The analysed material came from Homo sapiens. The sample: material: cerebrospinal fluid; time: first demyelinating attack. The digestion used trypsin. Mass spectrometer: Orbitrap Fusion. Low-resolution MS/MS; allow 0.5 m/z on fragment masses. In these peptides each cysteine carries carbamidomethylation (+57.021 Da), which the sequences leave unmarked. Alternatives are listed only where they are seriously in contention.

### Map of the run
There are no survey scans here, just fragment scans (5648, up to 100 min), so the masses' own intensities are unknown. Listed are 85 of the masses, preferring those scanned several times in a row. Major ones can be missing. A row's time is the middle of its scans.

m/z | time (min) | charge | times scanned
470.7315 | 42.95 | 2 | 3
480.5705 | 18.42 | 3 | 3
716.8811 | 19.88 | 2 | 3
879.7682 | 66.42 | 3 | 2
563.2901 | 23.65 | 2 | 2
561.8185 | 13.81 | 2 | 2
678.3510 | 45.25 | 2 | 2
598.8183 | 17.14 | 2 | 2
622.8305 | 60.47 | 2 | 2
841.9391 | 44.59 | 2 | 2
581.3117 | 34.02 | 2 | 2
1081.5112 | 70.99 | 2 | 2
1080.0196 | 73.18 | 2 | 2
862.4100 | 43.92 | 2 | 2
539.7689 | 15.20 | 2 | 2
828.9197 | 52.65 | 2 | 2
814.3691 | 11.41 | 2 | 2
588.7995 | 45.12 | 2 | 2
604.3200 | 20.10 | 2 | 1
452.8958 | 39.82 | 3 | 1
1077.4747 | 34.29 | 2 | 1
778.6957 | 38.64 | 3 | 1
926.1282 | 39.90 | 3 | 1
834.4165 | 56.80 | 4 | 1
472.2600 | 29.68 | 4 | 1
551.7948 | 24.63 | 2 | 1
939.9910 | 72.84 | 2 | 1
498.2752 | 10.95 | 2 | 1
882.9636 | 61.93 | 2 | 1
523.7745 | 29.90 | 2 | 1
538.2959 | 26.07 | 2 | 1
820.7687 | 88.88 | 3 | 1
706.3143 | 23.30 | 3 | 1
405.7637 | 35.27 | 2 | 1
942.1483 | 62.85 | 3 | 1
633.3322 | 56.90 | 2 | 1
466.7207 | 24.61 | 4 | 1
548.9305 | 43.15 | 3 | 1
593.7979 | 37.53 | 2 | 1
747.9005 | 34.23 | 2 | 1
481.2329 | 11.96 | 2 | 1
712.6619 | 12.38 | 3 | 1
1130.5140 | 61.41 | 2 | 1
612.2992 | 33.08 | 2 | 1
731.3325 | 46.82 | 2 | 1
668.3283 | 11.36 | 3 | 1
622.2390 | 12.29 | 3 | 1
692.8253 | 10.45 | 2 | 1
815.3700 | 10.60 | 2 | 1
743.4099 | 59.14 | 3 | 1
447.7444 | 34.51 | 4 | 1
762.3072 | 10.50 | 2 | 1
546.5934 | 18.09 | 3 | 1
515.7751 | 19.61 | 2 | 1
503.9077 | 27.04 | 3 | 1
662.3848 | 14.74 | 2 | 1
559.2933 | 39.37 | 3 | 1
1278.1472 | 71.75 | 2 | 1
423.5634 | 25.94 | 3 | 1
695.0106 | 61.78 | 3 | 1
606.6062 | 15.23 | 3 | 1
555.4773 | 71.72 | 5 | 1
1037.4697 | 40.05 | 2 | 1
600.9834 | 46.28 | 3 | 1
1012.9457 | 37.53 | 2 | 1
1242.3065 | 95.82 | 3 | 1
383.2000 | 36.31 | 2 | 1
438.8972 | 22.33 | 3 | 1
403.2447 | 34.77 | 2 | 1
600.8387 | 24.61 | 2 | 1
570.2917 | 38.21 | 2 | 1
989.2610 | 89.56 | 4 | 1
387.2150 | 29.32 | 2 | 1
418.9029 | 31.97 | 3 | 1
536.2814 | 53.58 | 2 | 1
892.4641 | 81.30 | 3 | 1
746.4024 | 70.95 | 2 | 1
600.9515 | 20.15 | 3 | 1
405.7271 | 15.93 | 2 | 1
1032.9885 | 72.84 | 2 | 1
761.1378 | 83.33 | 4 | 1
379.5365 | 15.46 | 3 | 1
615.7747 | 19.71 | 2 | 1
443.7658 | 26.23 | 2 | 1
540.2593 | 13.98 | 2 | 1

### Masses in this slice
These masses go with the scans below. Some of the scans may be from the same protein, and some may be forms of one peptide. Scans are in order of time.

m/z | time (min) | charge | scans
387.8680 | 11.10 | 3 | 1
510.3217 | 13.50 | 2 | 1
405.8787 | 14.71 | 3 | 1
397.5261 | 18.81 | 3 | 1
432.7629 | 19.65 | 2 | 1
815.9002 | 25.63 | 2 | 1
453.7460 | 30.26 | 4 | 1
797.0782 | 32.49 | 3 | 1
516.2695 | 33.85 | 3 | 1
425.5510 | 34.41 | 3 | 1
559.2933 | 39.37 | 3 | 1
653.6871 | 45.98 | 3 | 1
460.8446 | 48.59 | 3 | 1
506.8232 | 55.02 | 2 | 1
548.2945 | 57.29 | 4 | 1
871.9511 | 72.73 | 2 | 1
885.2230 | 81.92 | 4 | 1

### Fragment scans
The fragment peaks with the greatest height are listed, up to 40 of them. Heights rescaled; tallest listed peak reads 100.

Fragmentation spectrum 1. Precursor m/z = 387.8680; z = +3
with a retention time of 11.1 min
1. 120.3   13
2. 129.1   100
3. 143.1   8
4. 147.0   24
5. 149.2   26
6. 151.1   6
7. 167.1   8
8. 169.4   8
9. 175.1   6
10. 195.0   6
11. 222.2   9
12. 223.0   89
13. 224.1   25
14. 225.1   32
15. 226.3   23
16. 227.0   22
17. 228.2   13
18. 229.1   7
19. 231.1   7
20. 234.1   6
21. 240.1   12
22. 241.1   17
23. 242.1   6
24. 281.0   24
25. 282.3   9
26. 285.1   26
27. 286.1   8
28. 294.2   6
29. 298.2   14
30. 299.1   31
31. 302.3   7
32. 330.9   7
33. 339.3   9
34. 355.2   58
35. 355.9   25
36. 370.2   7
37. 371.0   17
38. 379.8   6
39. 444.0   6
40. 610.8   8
Ions assigned:
175.1: y1
223.0: y4++ or b4++
225.1: b2
281.0: b5++
370.2: b3-H2O
Suggested sequence: (pyro)-QLYGDTGVLGR (confidence 70%)
From: Complement component C8 gamma chain (C8G, P07360), if the peptide is right

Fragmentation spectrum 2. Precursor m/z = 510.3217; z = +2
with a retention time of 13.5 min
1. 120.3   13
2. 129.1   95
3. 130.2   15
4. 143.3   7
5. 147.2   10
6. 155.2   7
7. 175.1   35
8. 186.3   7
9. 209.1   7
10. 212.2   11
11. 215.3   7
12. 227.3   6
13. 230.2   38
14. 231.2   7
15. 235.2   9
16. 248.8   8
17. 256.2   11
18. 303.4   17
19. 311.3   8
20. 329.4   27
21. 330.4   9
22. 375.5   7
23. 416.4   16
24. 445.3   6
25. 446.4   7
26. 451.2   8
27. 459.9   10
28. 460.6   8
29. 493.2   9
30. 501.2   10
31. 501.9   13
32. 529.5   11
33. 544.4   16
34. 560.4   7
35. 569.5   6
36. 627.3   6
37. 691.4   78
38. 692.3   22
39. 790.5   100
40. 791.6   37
Ions assigned:
120.3: imm F
175.1: y1
212.2: b2-H2O
230.2: b2
303.4: y2
311.3: b3-H2O
329.4: b3
416.4: y3
459.9: y7++
544.4: y4
691.4: y5
692.3: y5 iso1
790.5: y6
791.6: y6 iso1
Suggested sequence: TKVFQLKR (confidence 99%)
From: Alpha-2-macroglobulin (A2M, P01023)

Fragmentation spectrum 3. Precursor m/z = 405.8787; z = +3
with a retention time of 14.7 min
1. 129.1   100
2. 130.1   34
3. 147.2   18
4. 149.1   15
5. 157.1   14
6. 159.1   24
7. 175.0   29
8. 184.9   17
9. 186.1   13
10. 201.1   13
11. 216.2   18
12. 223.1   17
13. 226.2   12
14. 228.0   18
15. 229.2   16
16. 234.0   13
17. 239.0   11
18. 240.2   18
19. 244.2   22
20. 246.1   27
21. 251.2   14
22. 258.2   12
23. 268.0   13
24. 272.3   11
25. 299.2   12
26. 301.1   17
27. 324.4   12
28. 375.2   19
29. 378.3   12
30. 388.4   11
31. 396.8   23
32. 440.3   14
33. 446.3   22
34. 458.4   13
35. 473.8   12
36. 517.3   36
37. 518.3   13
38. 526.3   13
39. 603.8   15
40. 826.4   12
Ions assigned:
129.1: b2
157.1: y1-H2O
175.0: y1
272.3: y2
Suggested sequence: GAGGGGPPQAPPPR (confidence 65%)
From: AP-4 complex accessory subunit RUSC2 (RUSC2, Q8N2Y8), if the peptide is right

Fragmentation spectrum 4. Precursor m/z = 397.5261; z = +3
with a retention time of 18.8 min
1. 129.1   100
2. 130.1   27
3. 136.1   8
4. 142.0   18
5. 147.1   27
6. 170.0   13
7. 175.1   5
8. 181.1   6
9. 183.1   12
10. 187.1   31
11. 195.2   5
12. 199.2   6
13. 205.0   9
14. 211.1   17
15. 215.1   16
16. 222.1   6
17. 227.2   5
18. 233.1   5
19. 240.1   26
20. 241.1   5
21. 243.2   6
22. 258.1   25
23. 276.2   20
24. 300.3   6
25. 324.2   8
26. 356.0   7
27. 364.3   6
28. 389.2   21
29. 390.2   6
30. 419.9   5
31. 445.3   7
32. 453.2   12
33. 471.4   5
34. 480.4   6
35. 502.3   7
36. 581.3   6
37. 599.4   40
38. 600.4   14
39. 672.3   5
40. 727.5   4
Ions assigned: nothing assigned
Suggested sequence: none found

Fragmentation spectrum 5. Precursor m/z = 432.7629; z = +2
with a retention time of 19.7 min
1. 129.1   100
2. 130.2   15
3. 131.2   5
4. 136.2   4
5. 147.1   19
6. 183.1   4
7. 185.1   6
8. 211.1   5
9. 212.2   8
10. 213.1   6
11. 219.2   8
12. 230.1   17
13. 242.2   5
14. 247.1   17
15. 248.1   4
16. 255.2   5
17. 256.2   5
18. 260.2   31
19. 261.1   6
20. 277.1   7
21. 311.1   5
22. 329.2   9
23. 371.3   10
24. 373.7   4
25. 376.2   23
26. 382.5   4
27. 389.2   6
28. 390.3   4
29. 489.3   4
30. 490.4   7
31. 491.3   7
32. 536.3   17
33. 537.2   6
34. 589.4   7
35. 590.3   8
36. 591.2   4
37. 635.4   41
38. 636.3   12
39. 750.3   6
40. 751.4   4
Against scan 2, the neutral mass is about 155.12 Da lighter. Recurring here: scan 2's b2 and b3. Moved by the same mass: that scan's y4 to 389.2 (y3 here), y5 to 536.3 (y4 here), y6 to 635.4 (y5 here).
Ions assigned:
129.1: y1-H2O
147.1: y1
212.2: b2-H2O
230.1: b2
242.2: y2-H2O
260.2: y2
329.2: b3
389.2: y3
536.3: y4
537.2: y4 iso1
635.4: y5
636.3: y5 iso1
Suggested sequence: TKVFQ(deam)LK (confidence 98%)
From: Alpha-2-macroglobulin (A2M, P01023)

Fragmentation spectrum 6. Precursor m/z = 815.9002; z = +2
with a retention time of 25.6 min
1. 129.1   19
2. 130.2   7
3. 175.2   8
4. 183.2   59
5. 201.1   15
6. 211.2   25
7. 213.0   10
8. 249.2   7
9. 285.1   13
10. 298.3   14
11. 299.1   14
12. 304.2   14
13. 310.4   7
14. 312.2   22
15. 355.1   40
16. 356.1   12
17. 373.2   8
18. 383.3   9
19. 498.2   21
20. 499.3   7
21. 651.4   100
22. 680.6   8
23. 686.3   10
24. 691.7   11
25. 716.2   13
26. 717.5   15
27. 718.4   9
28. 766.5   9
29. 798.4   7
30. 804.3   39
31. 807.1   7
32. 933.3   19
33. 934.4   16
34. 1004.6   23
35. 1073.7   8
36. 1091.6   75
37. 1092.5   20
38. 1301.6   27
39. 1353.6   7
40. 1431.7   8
Ions assigned:
175.2: y1
183.2: b2-H2O
201.1: b2
304.2: y2
312.2: b3-H2O
651.4: y12++
680.6: b7-H2O
716.2: y13++
717.5: y6
718.4: y6 iso1
766.5: y14++
804.3: y7
807.1: precursor-H2O++
933.3: y8
1004.6: y9
1073.7: y10-H2O
1091.6: y10
1092.5: y10 iso1
1301.6: y12
Suggested sequence: VTEPISAESGEQVER (confidence 99%)
From: Apolipoprotein L1 (APOL1, O14791)

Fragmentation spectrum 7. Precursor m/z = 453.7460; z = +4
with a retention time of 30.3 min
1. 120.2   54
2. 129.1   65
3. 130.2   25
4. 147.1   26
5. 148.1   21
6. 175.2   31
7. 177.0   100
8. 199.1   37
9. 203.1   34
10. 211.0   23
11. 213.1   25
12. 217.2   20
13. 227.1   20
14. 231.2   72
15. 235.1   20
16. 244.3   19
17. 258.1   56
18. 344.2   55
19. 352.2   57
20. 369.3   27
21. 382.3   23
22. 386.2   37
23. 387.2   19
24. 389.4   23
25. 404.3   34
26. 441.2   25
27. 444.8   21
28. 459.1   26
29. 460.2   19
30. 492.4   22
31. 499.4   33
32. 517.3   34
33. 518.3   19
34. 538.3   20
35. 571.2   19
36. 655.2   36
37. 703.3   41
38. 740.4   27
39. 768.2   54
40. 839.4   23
Ions assigned:
175.2: y1
203.1: a2
213.1: b2-H2O
231.2: b2
344.2: b3
404.3: y3
499.4: b9++
517.3: y4
Suggested sequence: TELLPGDRDNLAIQTR (confidence 90%)
From: Insulin-like growth factor-binding protein 7 (IGFBP7, Q16270)

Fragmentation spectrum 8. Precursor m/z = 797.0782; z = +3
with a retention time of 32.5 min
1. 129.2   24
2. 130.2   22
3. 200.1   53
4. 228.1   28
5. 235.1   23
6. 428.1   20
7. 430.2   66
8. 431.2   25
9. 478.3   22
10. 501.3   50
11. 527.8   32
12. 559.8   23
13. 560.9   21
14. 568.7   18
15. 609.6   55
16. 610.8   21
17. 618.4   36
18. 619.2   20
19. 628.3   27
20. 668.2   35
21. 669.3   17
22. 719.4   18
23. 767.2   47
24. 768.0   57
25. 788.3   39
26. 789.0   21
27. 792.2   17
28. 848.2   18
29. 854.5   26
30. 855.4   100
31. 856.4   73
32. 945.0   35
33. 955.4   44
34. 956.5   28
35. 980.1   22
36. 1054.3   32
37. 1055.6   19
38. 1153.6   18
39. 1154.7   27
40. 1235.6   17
Ions assigned:
129.2: y1-H2O
478.3: b3
501.3: y4
527.8: y10++
767.2: b13++
945.0: b17++
1235.6: y12-NH3
Suggested sequence: KWYTMLANEKAPVEGIGQPEK (confidence 90%)
From: SPRY domain-containing protein 4 (SPRYD4, Q8WW59)

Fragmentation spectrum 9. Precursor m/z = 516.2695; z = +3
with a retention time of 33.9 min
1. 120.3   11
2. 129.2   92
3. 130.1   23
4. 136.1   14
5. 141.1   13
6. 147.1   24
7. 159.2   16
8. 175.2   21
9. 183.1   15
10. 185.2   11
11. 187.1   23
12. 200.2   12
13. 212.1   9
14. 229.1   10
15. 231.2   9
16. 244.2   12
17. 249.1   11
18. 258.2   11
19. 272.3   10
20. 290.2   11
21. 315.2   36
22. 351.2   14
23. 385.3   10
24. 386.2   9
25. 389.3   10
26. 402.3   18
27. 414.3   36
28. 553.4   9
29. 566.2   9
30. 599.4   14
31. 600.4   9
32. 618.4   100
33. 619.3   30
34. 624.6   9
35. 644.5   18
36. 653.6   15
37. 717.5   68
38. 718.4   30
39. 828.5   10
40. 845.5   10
Ions assigned:
129.2: y1-H2O
147.1: y1
183.1: b2-H2O
244.2: a3
258.2: y2-H2O
272.3: b3 or b6++
351.2: b8++
389.3: y3
Suggested sequence: AEASPSSAAVSSLIEK (confidence 60%)
From: FYVE, RhoGEF and PH domain-containing protein 1 (FGD1, P98174), if the peptide is right

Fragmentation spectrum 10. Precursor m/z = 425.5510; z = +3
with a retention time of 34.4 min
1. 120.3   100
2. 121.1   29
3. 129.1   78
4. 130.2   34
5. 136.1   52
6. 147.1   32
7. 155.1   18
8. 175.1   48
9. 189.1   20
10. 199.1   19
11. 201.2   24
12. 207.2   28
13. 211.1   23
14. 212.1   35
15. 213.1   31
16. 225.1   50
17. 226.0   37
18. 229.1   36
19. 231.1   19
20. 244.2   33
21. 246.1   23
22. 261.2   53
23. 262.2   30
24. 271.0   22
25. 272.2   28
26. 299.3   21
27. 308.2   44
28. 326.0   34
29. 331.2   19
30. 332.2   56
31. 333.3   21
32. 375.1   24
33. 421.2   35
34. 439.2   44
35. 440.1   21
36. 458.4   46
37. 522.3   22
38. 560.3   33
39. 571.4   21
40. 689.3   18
Ions assigned:
175.1: y1
375.1: y3-H2O or y6++
522.3: y4
Suggested sequence: VNEPSILEMSR (confidence 80%)
From: Apolipoprotein L1 (APOL1, O14791), if the peptide is right

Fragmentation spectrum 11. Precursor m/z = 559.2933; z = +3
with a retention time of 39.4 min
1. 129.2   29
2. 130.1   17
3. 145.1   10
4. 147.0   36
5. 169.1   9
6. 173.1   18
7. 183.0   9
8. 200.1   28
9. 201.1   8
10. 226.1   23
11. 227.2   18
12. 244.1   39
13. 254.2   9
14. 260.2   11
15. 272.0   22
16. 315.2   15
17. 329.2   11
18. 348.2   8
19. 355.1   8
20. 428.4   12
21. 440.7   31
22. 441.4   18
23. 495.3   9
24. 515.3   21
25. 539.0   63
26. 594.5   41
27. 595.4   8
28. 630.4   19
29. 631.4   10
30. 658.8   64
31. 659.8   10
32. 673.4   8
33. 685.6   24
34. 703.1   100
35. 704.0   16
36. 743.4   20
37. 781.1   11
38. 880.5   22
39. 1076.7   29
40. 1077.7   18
Ions assigned:
147.0: y1
173.1: a2
183.0: b2-H2O
260.2: a3
594.5: y11++
Suggested sequence: EASNSQNSQAKIITGK (confidence 70%)
From: Xin actin-binding repeat-containing protein 2 (XIRP2, A4UGR9), if the peptide is right

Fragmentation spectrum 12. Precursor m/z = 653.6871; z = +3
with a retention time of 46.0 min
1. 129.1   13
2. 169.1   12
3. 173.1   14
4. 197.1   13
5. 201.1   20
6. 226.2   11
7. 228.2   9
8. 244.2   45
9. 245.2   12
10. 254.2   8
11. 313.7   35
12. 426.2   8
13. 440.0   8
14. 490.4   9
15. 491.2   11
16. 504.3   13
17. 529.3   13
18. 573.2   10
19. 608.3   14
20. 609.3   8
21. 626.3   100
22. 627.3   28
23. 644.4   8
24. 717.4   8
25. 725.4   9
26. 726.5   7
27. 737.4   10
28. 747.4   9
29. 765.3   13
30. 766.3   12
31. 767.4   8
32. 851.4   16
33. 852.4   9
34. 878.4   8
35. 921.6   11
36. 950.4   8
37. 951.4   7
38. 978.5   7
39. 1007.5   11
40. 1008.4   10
Ions assigned:
129.1: y1-H2O
226.2: y2-H2O
244.2: y2
626.3: b13++
725.4: b8
765.3: y15++
Suggested sequence: GGPAM(ox)TPPSPKRGPAIPSPK (confidence 75%); alternatively LGIAMSEEIEFIVPSVPK (confidence 5%)
The fragments do not clearly separate these candidates.
From: Nascent polypeptide-associated complex subunit alpha, muscle-specific form (NACA, E9PAV3), if the peptide is right

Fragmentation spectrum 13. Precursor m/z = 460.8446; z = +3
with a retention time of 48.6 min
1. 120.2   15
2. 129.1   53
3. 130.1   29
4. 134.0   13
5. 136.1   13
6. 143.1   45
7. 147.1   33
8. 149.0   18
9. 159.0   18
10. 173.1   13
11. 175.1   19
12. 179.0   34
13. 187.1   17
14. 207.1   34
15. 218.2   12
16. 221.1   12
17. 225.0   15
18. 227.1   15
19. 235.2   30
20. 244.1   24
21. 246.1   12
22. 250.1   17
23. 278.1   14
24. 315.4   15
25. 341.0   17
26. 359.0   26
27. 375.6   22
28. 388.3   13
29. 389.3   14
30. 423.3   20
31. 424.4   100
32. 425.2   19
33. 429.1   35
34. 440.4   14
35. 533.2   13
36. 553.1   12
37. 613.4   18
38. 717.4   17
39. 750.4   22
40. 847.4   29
Ions assigned:
175.1: y1
359.0: b6++
424.4: b7++
533.2: y5
717.4: b6
Suggested sequence: EECSPNMDAGDR (confidence 90%)
From: Ras-related protein Rab-20 (RAB20, Q9NX57)

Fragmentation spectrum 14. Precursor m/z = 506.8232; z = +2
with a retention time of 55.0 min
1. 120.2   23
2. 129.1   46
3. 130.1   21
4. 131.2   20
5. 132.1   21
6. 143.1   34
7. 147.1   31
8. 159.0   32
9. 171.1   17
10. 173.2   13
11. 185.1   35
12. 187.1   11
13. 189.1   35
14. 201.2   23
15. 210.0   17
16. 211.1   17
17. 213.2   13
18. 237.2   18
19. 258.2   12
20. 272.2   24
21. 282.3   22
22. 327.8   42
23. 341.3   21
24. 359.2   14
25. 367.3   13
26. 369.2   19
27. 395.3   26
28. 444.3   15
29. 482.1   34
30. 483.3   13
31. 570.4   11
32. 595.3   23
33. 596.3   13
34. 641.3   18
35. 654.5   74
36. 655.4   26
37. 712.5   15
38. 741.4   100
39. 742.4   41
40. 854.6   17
Ions assigned:
129.1: y1-H2O
147.1: y1
159.0: b2
272.2: b3
327.8: y6++
359.2: b4
444.3: y4
654.5: y6
655.4: y6 iso1
741.4: y7
742.4: y7 iso1
854.6: y8
Suggested sequence: TGISPLALIK (confidence 99%)
From: Apolipoprotein B-100 (APOB, P04114)

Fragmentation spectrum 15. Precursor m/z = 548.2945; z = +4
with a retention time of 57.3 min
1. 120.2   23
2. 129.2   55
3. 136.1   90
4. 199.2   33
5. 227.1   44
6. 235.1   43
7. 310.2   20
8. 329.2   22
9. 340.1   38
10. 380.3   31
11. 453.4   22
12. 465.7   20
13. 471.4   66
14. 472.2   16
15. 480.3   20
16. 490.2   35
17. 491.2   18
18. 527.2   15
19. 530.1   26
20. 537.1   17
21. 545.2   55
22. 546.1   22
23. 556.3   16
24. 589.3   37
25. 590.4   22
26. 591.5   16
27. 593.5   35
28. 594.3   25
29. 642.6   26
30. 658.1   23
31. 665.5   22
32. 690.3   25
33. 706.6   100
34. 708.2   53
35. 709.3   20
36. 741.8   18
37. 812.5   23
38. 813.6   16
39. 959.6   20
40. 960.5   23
Ions assigned:
120.2: imm F
129.2: y1-H2O
136.1: imm Y
235.1: b2
310.2: y2
471.4: y11+++
480.3: y7++
527.2: b4-H2O
537.1: y8++
545.2: b4
546.1: b4 iso1
593.5: y9++
658.1: y10++
665.5: y5
690.3: b5-H2O or b11++
706.6: y11++
708.2: b5
709.3: b5 iso1
741.8: y12++
812.5: y6
813.6: y6 iso1
959.6: y7
Suggested sequence: HPYFYAPELLFFAKRYK (confidence 99%)
From: Albumin (ALB, P02768)

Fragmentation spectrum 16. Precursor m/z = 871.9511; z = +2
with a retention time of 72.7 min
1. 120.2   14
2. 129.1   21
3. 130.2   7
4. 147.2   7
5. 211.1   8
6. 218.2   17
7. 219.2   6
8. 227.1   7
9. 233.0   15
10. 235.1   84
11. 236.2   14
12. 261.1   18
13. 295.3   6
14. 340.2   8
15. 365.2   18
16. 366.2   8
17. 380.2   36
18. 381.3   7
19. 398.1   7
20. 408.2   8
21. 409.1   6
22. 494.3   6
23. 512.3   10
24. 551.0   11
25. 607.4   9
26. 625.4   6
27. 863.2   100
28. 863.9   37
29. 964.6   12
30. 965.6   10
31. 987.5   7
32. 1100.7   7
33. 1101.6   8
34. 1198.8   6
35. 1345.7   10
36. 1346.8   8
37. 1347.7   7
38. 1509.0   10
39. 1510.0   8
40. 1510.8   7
Compared with scan 15, this peptide measures about 447.26 Da lighter. Recurring here: that scan's b2. Moved by the same mass: that scan's y5 to 218.2 (y2 here), y6 to 365.2 (y3 here), y7 to 512.3 (y4 here).
Ions assigned:
120.2: imm F
129.1: y1-H2O
147.2: y1
218.2: y2
235.1: b2
365.2: y3
380.2: b3-H2O
381.3: b3-H2O iso1
398.1: b3
494.3: y4-H2O
512.3: y4
551.0: b9-H2O++
607.4: y5-H2O or b10-H2O++
625.4: y5
863.2: precursor-H2O++
964.6: y8
987.5: b8-H2O
1101.6: b9-NH3
1198.8: y10
1345.7: y11
1346.8: y11 iso1
1509.0: y12
1510.0: y12 iso1
Suggested sequence: HPYFYAPELLFFAK (confidence 99%)
From: Albumin (ALB, P02768)

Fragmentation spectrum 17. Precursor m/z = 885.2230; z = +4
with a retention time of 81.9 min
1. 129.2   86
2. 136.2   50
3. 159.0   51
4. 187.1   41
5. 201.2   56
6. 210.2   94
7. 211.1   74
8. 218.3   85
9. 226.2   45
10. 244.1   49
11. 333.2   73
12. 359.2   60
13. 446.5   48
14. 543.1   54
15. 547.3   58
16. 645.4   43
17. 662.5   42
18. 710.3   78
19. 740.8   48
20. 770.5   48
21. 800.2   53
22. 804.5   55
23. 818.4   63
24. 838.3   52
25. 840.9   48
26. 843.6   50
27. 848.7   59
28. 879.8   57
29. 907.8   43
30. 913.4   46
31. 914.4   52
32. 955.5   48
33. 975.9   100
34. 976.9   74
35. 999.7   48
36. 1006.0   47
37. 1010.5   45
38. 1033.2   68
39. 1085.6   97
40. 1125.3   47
Ions assigned:
136.2: imm Y
159.0: b2
218.3: y2
244.1: a3
333.2: y3
359.2: b4
446.5: y4
547.3: y5
710.3: y6
838.3: y7
975.9: b19++
1085.6: y9
Suggested sequence: TGISPLALIKGMTRPLSTLISSSQSCQYTLDAK (confidence 90%)
From: Apolipoprotein B-100 (APOB, P04114)

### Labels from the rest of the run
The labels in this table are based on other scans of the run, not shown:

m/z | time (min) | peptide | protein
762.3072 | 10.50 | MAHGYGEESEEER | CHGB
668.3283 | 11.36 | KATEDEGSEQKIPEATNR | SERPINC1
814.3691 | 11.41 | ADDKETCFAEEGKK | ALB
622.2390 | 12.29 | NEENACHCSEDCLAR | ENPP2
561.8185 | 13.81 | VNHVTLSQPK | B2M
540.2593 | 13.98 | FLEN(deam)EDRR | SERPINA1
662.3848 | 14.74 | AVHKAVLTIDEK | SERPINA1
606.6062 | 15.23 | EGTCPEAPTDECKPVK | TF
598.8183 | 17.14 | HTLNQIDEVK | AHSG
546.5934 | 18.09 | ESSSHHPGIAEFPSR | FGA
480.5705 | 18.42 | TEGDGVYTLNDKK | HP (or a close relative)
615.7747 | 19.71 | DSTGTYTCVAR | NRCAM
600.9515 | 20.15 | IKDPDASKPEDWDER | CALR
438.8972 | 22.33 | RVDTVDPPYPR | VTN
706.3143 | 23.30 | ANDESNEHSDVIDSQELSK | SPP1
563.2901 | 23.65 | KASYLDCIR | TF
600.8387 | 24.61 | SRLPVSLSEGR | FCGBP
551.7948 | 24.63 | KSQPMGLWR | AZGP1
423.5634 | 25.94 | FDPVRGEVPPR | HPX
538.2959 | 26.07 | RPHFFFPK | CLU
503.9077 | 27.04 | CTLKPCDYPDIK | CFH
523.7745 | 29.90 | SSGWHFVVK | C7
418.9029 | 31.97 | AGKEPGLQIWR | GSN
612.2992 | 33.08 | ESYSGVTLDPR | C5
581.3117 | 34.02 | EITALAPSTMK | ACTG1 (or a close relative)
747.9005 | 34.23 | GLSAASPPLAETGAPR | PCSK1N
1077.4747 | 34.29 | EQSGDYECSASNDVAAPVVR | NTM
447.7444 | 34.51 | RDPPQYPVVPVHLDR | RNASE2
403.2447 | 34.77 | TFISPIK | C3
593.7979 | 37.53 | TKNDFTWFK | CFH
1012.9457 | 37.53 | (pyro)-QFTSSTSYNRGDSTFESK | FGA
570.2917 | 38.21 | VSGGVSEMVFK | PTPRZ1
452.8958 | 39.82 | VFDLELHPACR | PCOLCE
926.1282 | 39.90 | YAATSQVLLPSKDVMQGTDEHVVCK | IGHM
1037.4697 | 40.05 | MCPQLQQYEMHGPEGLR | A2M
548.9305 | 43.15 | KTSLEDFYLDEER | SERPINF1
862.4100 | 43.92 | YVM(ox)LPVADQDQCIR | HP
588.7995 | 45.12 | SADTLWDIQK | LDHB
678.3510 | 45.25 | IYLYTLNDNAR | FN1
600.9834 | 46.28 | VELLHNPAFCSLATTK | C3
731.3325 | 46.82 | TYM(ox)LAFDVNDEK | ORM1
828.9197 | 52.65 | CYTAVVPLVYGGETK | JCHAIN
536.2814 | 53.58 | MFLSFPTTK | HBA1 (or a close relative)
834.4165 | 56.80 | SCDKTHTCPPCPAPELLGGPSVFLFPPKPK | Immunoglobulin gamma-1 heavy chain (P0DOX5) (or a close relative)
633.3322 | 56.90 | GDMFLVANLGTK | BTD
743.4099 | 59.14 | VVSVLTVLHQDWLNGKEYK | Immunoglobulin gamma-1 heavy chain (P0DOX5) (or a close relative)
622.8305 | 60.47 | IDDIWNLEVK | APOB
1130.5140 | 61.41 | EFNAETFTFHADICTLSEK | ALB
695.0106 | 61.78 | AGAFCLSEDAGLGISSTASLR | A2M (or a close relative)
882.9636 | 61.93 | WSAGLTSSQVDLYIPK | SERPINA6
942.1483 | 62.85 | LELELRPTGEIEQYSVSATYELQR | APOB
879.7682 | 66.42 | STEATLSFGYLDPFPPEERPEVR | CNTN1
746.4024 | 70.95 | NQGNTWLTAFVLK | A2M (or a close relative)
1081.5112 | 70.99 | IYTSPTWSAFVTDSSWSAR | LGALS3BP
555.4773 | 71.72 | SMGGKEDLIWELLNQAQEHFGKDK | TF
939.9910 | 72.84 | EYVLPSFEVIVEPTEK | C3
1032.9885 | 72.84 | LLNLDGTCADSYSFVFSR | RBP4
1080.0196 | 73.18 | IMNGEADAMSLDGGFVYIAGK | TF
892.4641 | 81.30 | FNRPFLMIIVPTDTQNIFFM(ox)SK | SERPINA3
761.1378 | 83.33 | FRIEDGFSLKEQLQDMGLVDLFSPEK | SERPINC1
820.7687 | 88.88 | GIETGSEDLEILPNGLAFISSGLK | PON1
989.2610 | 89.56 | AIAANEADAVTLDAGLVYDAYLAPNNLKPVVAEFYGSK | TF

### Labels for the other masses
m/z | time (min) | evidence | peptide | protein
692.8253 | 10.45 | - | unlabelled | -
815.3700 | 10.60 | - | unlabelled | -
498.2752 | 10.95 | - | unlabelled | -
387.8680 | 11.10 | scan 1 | (pyro)-QLYGDTGVLGR (uncertain) | C8G, if the peptide is right
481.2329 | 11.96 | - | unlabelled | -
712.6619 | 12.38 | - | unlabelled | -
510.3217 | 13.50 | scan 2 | TKVFQLKR | A2M
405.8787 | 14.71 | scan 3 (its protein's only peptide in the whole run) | GAGGGGPPQAPPPR (uncertain) | RUSC2, if the peptide is right (rests on one peptide)
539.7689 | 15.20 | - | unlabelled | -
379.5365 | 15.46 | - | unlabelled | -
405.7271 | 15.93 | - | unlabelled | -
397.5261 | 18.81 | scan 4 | unlabelled | -
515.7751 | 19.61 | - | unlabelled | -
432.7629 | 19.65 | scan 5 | TKVFQ(deam)LK | A2M
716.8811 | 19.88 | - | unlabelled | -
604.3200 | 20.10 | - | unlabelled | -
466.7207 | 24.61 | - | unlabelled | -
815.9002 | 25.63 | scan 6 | VTEPISAESGEQVER | APOL1
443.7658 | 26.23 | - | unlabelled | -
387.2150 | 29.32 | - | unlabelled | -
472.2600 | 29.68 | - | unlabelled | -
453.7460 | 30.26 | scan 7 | TELLPGDRDNLAIQTR | IGFBP7
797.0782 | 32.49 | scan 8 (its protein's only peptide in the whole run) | KWYTMLANEKAPVEGIGQPEK | SPRYD4 (rests on one peptide)
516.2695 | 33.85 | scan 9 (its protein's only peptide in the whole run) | AEASPSSAAVSSLIEK (uncertain) | FGD1, if the peptide is right (rests on one peptide)
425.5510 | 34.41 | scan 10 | VNEPSILEMSR (uncertain) | APOL1, if the peptide is right
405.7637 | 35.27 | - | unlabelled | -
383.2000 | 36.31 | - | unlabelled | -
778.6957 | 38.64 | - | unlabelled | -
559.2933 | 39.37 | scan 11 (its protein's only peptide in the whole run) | EASNSQNSQAKIITGK (uncertain) | XIRP2, if the peptide is right (rests on one peptide)
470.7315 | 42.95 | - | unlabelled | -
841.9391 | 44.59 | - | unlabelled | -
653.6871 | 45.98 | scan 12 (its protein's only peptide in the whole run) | GGPAM(ox)TPPSPKRGPAIPSPK (uncertain) | NACA, if the peptide is right (rests on one peptide)
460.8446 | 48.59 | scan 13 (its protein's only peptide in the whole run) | EECSPNMDAGDR | RAB20 (rests on one peptide)
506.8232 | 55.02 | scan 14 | TGISPLALIK | APOB
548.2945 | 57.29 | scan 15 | HPYFYAPELLFFAKRYK | ALB
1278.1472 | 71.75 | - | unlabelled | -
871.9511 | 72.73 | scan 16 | HPYFYAPELLFFAK | ALB
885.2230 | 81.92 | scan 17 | TGISPLALIKGMTRPLSTLISSSQSCQYTLDAK | APOB
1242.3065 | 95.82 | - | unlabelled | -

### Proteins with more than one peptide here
- Scans 2 and 5: 2 peptides of Alpha-2-macroglobulin (A2M, P01023). These scans cover residues 306-313 of its 1474 residues.
- Scans 14 and 17: 2 peptides of Apolipoprotein B-100 (APOB, P04114). These scans cover residues 220-252 of its 4563 residues.
- Scans 15 and 16: 2 peptides of Albumin (ALB, P02768). These scans cover residues 170-186 of its 609 residues.